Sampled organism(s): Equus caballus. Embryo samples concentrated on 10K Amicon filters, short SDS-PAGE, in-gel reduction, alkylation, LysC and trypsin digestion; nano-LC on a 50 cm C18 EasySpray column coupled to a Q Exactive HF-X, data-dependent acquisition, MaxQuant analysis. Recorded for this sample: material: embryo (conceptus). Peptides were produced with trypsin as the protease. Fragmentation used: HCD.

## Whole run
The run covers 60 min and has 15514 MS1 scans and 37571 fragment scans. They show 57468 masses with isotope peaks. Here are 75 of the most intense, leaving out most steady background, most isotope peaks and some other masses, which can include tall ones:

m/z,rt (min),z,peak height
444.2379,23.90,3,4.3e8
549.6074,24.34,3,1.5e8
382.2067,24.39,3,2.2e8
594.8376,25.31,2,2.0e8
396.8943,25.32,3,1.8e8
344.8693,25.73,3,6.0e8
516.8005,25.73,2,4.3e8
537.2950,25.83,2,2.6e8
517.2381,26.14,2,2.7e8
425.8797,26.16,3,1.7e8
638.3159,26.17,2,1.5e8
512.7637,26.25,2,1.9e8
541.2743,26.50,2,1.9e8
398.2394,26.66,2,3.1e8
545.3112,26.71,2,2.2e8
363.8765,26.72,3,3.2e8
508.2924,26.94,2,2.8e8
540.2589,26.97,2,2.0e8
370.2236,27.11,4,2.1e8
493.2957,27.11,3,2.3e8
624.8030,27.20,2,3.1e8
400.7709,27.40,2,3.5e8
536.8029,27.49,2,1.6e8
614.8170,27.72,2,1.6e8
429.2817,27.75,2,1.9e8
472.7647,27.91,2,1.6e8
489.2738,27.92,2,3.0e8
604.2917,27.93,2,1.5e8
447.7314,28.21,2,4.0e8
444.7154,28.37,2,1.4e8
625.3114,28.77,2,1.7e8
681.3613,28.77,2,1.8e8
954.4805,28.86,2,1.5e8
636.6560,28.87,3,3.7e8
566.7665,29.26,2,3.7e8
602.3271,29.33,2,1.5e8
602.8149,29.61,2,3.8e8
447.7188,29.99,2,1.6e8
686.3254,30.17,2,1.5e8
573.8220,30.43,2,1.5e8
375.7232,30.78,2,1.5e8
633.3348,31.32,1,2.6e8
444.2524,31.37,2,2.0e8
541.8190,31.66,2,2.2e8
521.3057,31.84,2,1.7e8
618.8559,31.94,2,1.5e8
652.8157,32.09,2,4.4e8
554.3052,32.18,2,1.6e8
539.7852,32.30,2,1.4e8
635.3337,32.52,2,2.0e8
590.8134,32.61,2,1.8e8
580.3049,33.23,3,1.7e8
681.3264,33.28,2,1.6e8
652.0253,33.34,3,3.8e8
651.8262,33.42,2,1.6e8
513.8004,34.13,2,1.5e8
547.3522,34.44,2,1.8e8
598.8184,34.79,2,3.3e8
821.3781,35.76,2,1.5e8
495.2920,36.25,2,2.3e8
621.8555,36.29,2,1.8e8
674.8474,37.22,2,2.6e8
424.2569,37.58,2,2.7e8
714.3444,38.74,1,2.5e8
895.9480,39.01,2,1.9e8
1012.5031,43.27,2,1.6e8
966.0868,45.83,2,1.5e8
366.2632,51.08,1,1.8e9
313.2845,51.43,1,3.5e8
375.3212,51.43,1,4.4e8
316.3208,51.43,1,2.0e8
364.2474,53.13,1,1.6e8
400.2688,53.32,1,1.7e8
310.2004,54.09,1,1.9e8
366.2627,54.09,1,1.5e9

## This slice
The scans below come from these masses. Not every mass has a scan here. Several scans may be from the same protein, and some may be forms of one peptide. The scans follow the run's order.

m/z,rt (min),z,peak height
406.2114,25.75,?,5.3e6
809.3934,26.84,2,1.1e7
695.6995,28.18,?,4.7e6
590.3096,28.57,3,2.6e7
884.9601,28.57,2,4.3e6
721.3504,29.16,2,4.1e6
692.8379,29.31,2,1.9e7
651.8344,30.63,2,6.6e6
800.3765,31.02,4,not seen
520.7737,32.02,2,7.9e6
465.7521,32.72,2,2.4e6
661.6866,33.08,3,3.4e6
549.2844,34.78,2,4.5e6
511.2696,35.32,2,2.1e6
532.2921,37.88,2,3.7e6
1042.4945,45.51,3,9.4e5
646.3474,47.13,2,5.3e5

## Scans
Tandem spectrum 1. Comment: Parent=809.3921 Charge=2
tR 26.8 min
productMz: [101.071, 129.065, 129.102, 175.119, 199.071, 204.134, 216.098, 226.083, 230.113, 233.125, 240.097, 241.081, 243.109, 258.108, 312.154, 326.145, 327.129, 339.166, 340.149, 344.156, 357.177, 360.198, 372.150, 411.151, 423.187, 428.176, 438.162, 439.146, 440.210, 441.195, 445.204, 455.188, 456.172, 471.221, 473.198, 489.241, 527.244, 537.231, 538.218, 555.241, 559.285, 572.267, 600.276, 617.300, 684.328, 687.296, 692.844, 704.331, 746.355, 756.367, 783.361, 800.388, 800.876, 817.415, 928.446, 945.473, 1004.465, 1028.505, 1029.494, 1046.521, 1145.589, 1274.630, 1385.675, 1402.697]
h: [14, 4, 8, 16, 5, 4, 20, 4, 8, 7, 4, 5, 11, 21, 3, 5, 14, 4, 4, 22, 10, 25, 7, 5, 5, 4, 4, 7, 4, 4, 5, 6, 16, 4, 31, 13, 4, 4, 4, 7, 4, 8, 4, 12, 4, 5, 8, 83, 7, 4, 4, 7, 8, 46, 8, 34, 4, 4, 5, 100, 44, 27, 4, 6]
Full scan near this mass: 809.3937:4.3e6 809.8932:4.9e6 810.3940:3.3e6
First choice: TNQEVTQISQEGQR (prob. 0.99)
Assigned peaks: 101.071: immonium Q, 175.119: y1, 199.071: b2-17, 216.098: b2, 230.113: TQ internal, 240.097: QE-18 internal, 243.109: NQ internal, 258.108: QE internal, 326.145: b3-18, 327.129: b3-17, 339.166: QEV-18 internal, 344.156: b3, 357.177: QEV internal, 360.198: y3, 372.150: NQE internal, 445.204: a4, 455.188: b4-18, 456.172: b4-17, 471.221: NQEV internal, 473.198: b4, 489.241: y4, 555.241: b5-17, 572.267: b5, 600.276: y5-17, 617.300: y5, 692.844: y12-18(2+), 704.331: y6, 783.361: b7-18, 800.388: p-18(2+), 800.876: p-17(2+), 817.415: y7, 928.446: y8-17, 945.473: y8, 1028.505: y9-18, 1029.494: y9-17, 1046.521: y9, 1145.589: y10, 1274.630: y11, 1385.675: y12-17, 1402.697: y12

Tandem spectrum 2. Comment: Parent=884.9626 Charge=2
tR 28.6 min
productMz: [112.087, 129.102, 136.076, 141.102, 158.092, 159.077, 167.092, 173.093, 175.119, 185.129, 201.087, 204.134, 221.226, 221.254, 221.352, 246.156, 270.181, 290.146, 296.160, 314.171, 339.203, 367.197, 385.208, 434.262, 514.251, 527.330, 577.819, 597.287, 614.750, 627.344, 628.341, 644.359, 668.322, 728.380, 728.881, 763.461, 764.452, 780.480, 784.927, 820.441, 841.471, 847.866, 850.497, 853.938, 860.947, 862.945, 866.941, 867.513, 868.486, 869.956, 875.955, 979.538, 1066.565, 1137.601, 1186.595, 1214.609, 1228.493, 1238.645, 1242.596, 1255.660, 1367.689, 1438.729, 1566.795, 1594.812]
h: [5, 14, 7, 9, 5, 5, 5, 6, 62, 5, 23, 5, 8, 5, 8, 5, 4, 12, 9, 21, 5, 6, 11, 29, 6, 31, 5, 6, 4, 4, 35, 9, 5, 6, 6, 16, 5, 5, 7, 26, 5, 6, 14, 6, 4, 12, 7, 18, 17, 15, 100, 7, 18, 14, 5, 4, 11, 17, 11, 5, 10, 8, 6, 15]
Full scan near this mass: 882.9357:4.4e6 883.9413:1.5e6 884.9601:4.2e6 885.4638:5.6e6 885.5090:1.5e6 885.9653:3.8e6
First choice: EALAETASESPRPALAR (prob. 0.99)
Assigned peaks: 112.087: immonium R-17, 158.092: y1-17, 159.077: AS internal, 173.093: a2, 175.119: y1, 185.129: AL internal, 201.087: b2, 246.156: y2, 296.160: b3-18, 314.171: b3, 367.197: b4-18, 385.208: b4, 434.262: y8(2+), 514.251: b5, 527.330: y5, 577.819: y11(2+), 597.287: b6-18, 628.341: y12(2+), 668.322: b7-18, 728.380: y14(2+), 728.881: y14(2+) isotope, 763.461: y7-17, 780.480: y7, 784.927: y15(2+), 820.441: y16(2+), 850.497: y8-17, 867.513: y8, 875.955: p-18(2+), 979.538: y9-17, 1066.565: y10-17, 1137.601: y11-17, 1214.609: a12, 1238.645: y12-17, 1242.596: b12, 1367.689: y13-17, 1438.729: y14-17, 1594.812: b16

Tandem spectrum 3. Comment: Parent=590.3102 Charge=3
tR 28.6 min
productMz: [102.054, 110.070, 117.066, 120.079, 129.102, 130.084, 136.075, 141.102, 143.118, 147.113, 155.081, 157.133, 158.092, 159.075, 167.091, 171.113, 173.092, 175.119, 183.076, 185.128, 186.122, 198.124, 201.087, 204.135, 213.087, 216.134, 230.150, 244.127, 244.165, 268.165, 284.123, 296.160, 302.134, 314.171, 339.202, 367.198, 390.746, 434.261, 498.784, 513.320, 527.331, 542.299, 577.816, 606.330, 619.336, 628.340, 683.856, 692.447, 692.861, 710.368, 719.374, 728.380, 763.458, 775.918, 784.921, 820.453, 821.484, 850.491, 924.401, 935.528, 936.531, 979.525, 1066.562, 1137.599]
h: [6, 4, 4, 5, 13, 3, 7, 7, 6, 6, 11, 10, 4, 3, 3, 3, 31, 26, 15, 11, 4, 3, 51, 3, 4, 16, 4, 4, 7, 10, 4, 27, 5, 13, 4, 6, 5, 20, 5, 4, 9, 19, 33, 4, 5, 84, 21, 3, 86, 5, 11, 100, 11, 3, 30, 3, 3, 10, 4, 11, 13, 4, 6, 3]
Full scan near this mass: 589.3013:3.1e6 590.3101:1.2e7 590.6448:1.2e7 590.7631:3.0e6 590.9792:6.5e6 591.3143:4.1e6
Same neutral mass as scan 2, in a different charge state and at about the same time. The peaks in common include that scan's b3, y1, y5, y8(2+), y11(2+), y12(2+), y14(2+) and y15(2+).
First choice: EALAETASESPRPALAR (prob. 0.99)
Assigned peaks: 102.054: a1, 157.133: AL-28 internal, 158.092: y1-17, 159.075: AS internal, 173.092: a2, 175.119: y1, 183.076: b2-18, 185.128: AL internal, 201.087: b2, 284.123: AET-18 internal, 296.160: b3-18, 302.134: AET internal, 314.171: b3, 367.198: b4-18, 390.746: y7(2+), 434.261: y8(2+), 498.784: y9(2+), 527.331: y5, 542.299: y10(2+), 577.816: y11(2+), 619.336: y12-18(2+), 628.340: y12(2+), 683.856: y13-18(2+), 692.861: y13(2+), 719.374: y14-18(2+), 728.380: y14(2+), 763.458: y7-17, 775.918: y15-18(2+), 784.921: y15(2+), 850.491: y8-17, 979.525: y9-17, 1066.562: y10-17, 1137.599: y11-17

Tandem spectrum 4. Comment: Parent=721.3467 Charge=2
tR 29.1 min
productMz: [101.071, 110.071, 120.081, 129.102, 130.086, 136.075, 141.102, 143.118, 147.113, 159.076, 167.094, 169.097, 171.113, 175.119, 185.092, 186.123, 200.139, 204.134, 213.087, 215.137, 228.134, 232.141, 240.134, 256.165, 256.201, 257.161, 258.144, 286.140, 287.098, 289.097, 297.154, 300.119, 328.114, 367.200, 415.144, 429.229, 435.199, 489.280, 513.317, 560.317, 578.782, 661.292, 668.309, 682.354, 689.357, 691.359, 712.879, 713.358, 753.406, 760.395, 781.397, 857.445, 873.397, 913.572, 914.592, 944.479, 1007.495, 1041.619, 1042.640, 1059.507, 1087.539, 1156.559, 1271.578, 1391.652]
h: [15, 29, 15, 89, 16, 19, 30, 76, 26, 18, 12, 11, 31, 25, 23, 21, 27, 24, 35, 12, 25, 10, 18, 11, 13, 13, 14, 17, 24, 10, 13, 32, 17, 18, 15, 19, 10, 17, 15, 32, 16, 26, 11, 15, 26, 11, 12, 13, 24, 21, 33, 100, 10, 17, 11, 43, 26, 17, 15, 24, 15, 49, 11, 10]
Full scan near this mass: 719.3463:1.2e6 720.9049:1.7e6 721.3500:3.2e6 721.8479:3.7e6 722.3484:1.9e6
First choice: unassigned

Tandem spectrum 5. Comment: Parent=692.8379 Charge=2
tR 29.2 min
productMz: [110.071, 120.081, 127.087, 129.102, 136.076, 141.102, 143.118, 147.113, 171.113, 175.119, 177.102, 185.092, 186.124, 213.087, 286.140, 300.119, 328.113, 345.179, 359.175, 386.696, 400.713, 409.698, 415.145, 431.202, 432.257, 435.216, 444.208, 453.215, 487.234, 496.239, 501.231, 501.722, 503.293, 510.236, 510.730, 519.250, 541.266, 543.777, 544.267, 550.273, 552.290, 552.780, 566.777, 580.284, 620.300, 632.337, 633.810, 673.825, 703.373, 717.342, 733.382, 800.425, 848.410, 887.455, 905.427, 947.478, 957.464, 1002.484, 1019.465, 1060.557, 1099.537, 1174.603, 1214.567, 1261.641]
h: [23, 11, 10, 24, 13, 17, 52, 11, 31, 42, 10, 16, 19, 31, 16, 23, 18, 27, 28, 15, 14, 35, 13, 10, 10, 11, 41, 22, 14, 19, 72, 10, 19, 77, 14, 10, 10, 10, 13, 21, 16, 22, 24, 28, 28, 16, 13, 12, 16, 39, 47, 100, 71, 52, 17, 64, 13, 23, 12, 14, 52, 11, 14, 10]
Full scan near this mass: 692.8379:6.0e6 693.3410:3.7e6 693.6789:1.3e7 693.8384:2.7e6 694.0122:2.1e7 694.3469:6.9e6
First choice: AVDPDSPAEASGLR (prob. 0.99)
Assigned peaks: 143.118: a2, 171.113: b2, 175.119: y1, 286.140: b3, 300.119: PDS internal, 328.113: DPD internal, 400.713: y8(2+), 415.145: DPDS internal, 432.257: y4, 503.293: y5, 541.266: y11-18(2+), 550.273: y11(2+), 632.337: y6, 703.373: y7, 800.425: y8, 887.455: y9, 1002.484: y10, 1099.537: y11, 1214.567: y12

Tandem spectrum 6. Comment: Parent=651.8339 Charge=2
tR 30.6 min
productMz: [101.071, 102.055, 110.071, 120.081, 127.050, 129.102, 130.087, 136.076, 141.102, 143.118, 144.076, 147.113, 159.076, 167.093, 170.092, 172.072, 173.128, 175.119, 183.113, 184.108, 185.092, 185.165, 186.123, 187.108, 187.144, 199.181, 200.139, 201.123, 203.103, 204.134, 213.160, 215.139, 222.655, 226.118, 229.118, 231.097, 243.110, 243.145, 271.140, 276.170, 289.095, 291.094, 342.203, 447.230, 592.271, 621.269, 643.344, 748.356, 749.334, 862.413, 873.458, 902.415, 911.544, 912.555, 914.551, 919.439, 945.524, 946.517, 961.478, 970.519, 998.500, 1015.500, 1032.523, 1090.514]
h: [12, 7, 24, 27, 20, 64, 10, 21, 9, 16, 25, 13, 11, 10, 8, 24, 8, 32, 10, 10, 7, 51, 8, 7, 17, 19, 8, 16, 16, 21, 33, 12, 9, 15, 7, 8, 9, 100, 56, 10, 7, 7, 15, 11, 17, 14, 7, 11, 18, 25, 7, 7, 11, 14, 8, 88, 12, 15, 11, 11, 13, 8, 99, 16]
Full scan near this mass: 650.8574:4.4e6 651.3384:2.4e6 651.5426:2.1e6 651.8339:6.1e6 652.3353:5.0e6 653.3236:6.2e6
First choice: IVEVNGVC[Carbamidomethyl]VEGK (prob. 0.90)
Assigned peaks: 102.055: immonium E, 129.102: y1-18, 130.087: y1-17, 147.113: y1, 185.165: a2, 186.123: y2-18, 187.108: y2-17, 204.134: y2, 213.160: b2, 342.203: b3, 592.271: y5, 748.356: y7, 862.413: y8, 961.478: y9, 970.519: b9, 1090.514: y10

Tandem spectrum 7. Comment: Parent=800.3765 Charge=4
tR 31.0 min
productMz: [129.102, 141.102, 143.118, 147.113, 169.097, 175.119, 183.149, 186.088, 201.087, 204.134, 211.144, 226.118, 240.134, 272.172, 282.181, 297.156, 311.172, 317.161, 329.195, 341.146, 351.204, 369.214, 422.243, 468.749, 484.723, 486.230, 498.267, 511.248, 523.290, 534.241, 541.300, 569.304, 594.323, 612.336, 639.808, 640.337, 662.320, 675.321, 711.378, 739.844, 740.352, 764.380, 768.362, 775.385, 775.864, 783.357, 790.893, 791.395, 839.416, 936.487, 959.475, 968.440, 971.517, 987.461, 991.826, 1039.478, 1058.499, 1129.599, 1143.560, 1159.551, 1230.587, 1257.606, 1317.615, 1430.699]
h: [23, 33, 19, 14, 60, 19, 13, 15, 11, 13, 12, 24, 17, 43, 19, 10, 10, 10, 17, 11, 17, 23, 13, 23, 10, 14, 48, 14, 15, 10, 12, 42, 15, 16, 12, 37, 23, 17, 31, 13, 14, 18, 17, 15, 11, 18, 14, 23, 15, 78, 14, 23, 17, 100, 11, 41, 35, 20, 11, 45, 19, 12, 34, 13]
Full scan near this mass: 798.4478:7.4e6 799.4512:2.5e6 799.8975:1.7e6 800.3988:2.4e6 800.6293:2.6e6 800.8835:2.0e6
First choice: AREEPGQAEAPAAAEALGAGGDNEPQAAAPEPR (prob. 0.90)
Assigned peaks: 175.119: y1, 186.088: GQ internal, 201.087: AE internal, 226.118: PQ internal, 240.134: APA internal, 272.172: y2, 297.156: PQA internal, 311.172: APAA internal, 329.195: a3, 341.146: NEP internal, 468.749: y9(2+), 484.723: b9(2+), 486.230: b4, 498.267: y4, 511.248: PAAAEA internal, 569.304: y5, 639.808: b13(2+), 640.337: y6, 675.321: b14(2+), 711.378: y7, 739.844: b15(2+), 740.352: y15(2+), 768.362: b7, 936.487: y9, 968.440: b9, 987.461: y21-18(2+), 1039.478: b10, 1058.499: b23-18(2+)
Probable second peptide in the scan: APLSATAPQLDEEEK [z=2] - 147.113: y1, 169.097: b2, 282.181: b3, 369.214: b4, 534.241: y4, 541.300: b6, 612.336: b7, 1159.551: y10, 1230.587: y11, 1317.615: y12, 1430.699: y13

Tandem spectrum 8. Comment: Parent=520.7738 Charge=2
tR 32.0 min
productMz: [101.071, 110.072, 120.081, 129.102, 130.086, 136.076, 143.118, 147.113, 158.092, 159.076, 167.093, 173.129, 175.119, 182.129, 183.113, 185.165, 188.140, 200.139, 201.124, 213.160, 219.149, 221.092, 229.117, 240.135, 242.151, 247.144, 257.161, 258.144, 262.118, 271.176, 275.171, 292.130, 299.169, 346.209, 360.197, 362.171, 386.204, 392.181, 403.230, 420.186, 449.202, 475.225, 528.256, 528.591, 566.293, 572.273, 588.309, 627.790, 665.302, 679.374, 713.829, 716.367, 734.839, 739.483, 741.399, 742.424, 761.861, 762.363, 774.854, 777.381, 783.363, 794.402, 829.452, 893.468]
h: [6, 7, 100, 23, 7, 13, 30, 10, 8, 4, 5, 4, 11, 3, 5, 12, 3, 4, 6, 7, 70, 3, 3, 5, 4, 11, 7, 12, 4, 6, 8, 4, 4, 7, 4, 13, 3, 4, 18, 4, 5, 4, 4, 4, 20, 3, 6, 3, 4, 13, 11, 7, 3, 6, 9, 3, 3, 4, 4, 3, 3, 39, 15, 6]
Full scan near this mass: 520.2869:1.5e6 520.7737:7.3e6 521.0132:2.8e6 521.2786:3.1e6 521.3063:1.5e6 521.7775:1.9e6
First choice: FVDLYGAQK (prob. 0.99)
Assigned peaks: 101.071: immonium Q, 120.081: immonium F, 129.102: y1-18, 130.086: y1-17, 136.076: immonium Y, 147.113: y1, 201.124: DL-28 internal, 219.149: a2, 221.092: YG internal, 229.117: DL internal, 247.144: b2, 257.161: y2-18, 258.144: y2-17, 275.171: y2, 292.130: YGA internal, 346.209: y3, 362.171: b3, 386.204: y4-17, 392.181: DLY internal, 403.230: y4, 420.186: YGAQ internal, 449.202: DLYG internal, 566.293: y5, 679.374: y6, 777.381: y7-17, 794.402: y7, 893.468: y8
Probable second peptide in the scan: IVLQIDNAR [z=2] - 175.119: y1, 213.160: b2, 360.197: y3, 475.225: y4, 588.309: y5, 716.367: y6, 829.452: y7

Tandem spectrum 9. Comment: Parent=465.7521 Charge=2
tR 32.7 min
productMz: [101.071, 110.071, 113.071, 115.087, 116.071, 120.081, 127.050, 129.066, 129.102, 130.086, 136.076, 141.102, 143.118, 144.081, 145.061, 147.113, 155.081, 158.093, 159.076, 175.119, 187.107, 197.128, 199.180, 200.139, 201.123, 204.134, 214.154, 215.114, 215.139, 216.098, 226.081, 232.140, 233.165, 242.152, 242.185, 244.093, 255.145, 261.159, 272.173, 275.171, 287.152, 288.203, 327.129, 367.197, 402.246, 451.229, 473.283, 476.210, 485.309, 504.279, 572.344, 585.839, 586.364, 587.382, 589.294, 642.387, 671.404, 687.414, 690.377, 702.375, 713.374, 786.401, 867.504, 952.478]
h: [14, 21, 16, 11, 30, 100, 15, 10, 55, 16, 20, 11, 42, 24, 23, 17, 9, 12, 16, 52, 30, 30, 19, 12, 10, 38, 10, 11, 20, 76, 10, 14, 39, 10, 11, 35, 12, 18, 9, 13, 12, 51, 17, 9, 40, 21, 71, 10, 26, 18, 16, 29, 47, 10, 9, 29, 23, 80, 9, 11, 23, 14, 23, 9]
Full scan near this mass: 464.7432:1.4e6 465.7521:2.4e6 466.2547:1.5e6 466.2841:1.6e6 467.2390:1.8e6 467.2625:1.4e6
First choice: D[Carbamidomethyl]ATLAGLGR (prob. 0.45); else [Carbamidomethyl]-DATLAGLGR (prob. 0.25)
Too few site-determining ions to place the modification firmly.
Assigned peaks (first sequence): 145.061: a1, 158.093: y1-17, 175.119: y1, 215.114: y2-17, 216.098: a2, 226.081: b2-18, 232.140: y2, 242.152: LAG internal, 244.093: b2, 327.129: b3-18, 402.246: y4, 473.283: y5, 586.364: y6, 687.414: y7

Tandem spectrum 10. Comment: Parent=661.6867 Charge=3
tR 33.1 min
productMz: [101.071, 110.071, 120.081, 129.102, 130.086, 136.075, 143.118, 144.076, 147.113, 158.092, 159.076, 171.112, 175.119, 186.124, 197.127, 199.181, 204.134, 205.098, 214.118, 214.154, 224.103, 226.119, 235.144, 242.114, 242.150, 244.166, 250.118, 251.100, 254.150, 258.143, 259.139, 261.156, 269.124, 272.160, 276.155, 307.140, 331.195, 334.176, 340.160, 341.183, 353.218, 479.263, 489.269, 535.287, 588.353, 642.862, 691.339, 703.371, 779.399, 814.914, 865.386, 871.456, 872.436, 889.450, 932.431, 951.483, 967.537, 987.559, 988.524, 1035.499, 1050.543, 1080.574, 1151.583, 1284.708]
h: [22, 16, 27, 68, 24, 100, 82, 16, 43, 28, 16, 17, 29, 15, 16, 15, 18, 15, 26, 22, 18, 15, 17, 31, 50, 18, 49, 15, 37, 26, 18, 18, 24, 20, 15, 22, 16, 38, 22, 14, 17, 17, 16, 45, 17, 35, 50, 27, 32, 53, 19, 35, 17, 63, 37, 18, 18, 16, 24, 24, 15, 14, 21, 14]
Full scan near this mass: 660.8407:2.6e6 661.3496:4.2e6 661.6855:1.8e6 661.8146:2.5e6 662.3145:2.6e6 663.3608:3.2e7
First choice: AGLLAGDRLVEVNGENVEK (prob. 0.90)
Assigned peaks: 101.071: a2, 129.102: y1-18, 130.086: y1-17, 147.113: y1, 214.154: a3, 242.150: b3, 258.143: y2-18, 276.155: y2, 489.269: y4, 779.399: y14(2+), 814.914: y15(2+), 871.456: y16(2+)

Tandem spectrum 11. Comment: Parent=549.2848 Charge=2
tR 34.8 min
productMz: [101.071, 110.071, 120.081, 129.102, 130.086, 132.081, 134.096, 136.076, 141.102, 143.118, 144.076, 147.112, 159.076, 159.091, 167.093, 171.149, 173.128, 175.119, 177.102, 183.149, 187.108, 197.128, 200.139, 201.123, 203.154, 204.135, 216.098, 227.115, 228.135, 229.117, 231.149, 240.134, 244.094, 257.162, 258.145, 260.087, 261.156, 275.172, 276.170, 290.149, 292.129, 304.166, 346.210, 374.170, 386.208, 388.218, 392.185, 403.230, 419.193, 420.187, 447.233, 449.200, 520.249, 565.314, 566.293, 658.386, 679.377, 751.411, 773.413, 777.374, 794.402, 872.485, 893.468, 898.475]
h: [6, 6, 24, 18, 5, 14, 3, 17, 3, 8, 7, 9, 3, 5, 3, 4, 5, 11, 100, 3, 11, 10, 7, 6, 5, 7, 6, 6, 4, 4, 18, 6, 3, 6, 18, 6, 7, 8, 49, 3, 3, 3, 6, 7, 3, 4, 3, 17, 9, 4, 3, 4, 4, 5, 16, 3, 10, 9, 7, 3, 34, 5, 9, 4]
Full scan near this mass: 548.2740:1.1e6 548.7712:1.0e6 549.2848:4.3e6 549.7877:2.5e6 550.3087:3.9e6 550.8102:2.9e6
Relative to scan 8, this peptide measures about 57.02 Da heavier. The peaks in common include that scan's y1, y2, y3, y4, y5, y6, y7 and y8. Shifted by that mass: that scan's b2 to 304.166, b3 to 419.193.
First choice: [Carbamidomethyl]-FVDLYGAQK (prob. 0.85)
Assigned peaks: 101.071: immonium Q, 120.081: immonium F, 129.102: y1-18, 130.086: y1-17, 136.076: immonium Y, 147.112: y1, 177.102: a1, 201.123: DL-28 internal, 229.117: DL internal, 257.162: y2-18, 258.145: y2-17, 275.172: y2, 276.170: a2, 292.129: YGA internal, 304.166: b2, 346.210: y3, 386.208: y4-17, 403.230: y4, 419.193: b3, 420.187: YGAQ internal, 449.200: DLYG internal, 566.293: y5, 679.377: y6, 777.374: y7-17, 794.402: y7, 893.468: y8

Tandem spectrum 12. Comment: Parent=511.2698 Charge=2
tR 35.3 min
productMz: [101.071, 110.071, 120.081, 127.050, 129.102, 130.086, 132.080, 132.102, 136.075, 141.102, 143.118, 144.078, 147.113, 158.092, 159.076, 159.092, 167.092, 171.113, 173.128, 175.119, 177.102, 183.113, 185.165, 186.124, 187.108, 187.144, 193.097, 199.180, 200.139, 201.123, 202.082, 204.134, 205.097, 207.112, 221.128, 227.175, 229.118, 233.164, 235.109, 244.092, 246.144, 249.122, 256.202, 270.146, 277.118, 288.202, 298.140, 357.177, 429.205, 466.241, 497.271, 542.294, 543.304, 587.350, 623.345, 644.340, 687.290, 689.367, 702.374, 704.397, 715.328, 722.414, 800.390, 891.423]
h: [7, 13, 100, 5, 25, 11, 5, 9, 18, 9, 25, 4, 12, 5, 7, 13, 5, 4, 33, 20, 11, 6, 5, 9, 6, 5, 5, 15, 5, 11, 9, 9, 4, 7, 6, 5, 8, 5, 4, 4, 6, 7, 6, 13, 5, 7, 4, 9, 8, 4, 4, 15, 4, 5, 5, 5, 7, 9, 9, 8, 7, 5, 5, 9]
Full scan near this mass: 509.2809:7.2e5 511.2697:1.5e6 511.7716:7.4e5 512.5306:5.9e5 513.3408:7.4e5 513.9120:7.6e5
First choice: KNE[Carbamidomethyl]LFSNL (prob. 0.40); else [Carbamidomethyl]-KNELFSNL (prob. 0.20); else K[Carbamidomethyl]NELFSNL (prob. 0.10)
Too few site-determining ions to place the modification firmly.
Assigned peaks (first sequence): 120.081: immonium F, 132.102: y1, 229.118: y2-17, 246.144: y2, 429.205: b3, 542.294: b4, 689.367: b5

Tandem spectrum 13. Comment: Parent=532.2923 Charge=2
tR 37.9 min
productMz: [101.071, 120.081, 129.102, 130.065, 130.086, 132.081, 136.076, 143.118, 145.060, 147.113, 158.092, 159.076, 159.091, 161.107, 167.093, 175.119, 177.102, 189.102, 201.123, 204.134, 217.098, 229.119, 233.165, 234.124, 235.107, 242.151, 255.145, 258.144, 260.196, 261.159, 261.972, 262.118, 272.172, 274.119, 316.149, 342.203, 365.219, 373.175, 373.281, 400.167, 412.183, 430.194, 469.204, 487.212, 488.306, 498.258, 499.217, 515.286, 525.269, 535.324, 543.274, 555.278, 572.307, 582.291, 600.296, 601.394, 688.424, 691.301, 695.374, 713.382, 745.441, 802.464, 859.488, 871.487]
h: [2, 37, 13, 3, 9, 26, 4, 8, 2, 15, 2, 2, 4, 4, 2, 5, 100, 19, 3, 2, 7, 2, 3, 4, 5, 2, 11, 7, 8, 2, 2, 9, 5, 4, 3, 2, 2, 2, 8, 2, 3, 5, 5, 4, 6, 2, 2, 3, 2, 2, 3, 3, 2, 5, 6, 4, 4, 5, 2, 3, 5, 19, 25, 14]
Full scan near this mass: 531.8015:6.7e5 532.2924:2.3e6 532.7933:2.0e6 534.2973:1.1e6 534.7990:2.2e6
First choice: [Carbamidomethyl]-FGGGSLDLLK (prob. 0.85)
Assigned peaks: 120.081: immonium F, 129.102: y1-18, 130.086: y1-17, 145.060: GS internal, 147.113: y1, 177.102: a1, 201.123: SL internal, 229.119: LD internal, 234.124: a2, 258.144: GSL internal, 260.196: y2, 262.118: b2, 316.149: SLD internal, 342.203: LDL internal, 373.281: y3, 488.306: y4, 601.394: y5, 688.424: y6, 691.301: b7, 745.441: y7, 802.464: y8, 859.488: y9

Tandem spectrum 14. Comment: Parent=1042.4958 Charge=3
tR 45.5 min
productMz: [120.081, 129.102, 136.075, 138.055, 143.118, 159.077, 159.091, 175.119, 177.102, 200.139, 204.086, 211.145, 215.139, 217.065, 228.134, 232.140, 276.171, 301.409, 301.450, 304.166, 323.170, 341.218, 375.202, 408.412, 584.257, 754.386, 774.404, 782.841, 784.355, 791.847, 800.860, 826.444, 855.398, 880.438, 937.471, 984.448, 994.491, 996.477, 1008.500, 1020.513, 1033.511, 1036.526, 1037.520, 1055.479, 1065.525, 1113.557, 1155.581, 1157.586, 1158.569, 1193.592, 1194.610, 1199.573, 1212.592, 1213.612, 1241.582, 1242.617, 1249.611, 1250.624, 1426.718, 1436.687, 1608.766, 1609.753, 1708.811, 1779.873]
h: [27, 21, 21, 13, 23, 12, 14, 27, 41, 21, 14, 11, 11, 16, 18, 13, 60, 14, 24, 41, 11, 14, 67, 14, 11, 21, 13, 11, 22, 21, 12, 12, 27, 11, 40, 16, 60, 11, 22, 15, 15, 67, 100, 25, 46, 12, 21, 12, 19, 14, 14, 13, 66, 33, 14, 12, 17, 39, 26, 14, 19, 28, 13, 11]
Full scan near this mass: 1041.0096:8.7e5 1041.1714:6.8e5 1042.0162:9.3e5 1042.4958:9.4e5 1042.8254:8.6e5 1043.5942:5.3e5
First choice: AEPPQC[Carbamidomethyl]TSLAWSADGQTLFAGYTD[Carbamidomethyl]NLVR (prob. 0.35)
Assigned peaks: 120.081: immonium F, 136.075: immonium Y, 159.091: immonium W, 175.119: y1, 323.170: PPQ internal, 774.404: y6, 855.398: y15-17(2+), 937.471: y7, 984.448: b9, 994.491: y8, 1055.479: b10, 1065.525: y9, 1194.610: y10-18, 1212.592: y10, 1241.582: b11, 1426.718: y12, 1708.811: y15-18, 1779.873: y16-18

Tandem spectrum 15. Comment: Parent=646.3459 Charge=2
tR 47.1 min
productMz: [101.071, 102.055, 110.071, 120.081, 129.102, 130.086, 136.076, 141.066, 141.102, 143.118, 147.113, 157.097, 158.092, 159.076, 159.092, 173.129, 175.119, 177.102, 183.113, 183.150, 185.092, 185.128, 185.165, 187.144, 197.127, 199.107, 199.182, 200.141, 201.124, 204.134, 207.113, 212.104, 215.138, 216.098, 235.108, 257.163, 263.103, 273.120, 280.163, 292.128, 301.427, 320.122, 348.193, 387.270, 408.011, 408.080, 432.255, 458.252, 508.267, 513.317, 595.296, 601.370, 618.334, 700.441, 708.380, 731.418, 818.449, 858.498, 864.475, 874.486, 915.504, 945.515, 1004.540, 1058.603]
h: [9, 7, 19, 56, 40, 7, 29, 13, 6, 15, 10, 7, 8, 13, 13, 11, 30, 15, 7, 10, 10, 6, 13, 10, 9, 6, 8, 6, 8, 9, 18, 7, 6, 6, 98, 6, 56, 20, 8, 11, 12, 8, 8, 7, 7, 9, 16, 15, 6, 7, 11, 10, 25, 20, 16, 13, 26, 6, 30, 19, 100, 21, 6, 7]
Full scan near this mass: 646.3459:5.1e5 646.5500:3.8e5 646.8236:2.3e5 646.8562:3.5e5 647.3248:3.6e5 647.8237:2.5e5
First choice: DFLPSLWASVR isolated at M+1 (prob. 0.99)
Assigned peaks: 120.081: immonium F, 141.066: AS-18 internal, 157.097: PS-28 internal, 158.092: y1-17, 159.076: AS internal, 159.092: immonium W, 173.129: SL-28 internal, 175.119: y1, 183.113: SL-18 internal, 185.092: PS internal, 201.124: SL internal, 235.108: a2, 257.163: y2-17, 263.103: b2, 348.193: a3, 432.255: y4, 458.252: y8(2+), 618.334: y5, 731.418: y6, 818.449: y7, 915.504: y8

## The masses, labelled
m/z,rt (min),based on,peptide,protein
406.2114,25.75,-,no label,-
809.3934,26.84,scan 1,TNQEVTQISQEGQR,HADHA
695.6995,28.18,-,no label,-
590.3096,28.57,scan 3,EALAETASESPRPALAR,NHERF1
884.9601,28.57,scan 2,EALAETASESPRPALAR,NHERF1
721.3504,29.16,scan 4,no label,-
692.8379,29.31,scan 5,AVDPDSPAEASGLR,NHERF1
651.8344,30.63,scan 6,IVEVNGVC[Carbamidomethyl]VEGK,NHERF1
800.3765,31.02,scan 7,AREEPGQAEAPAAAEALGAGGDNEPQAAAPEPR,NHERF1
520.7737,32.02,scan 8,FVDLYGAQK,HADHA
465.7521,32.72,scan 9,D[Carbamidomethyl]ATLAGLGR (only a guess),"HADHA, if the peptide is right"
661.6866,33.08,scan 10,AGLLAGDRLVEVNGENVEK,NHERF1
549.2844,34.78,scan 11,[Carbamidomethyl]-FVDLYGAQK,HADHA
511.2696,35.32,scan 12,KNE[Carbamidomethyl]LFSNL (only a guess),"NHERF1, if the peptide is right"
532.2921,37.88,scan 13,[Carbamidomethyl]-FGGGSLDLLK,HADHA
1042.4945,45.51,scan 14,AEPPQC[Carbamidomethyl]TSLAWSADGQTLFAGYTD[Carbamidomethyl]NLVR (only a guess),"RACK1, if the peptide is right"
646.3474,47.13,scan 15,DFLPSLWASVR isolated at M+1,MMS19

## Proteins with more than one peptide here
- Scans 1, 8, 11 and 13: 3 peptides of Trifunctional enzyme subunit alpha, mitochondrial (HADHA, F6TVY8). These scans cover residues 111-124, 617-626 and 726-734 of its 769 residues. Scan 9 may belong here too.
- Scans 2, 3, 5, 6, 7 and 10: 5 peptides of Na(+)/H(+) exchange regulatory cofactor NHE-RF (NHERF1, F7C1X7). These scans cover residues 51-69, 113-145, 209-222, 227-238 and 299-315 of its 386 residues. Scan 12 may belong here too.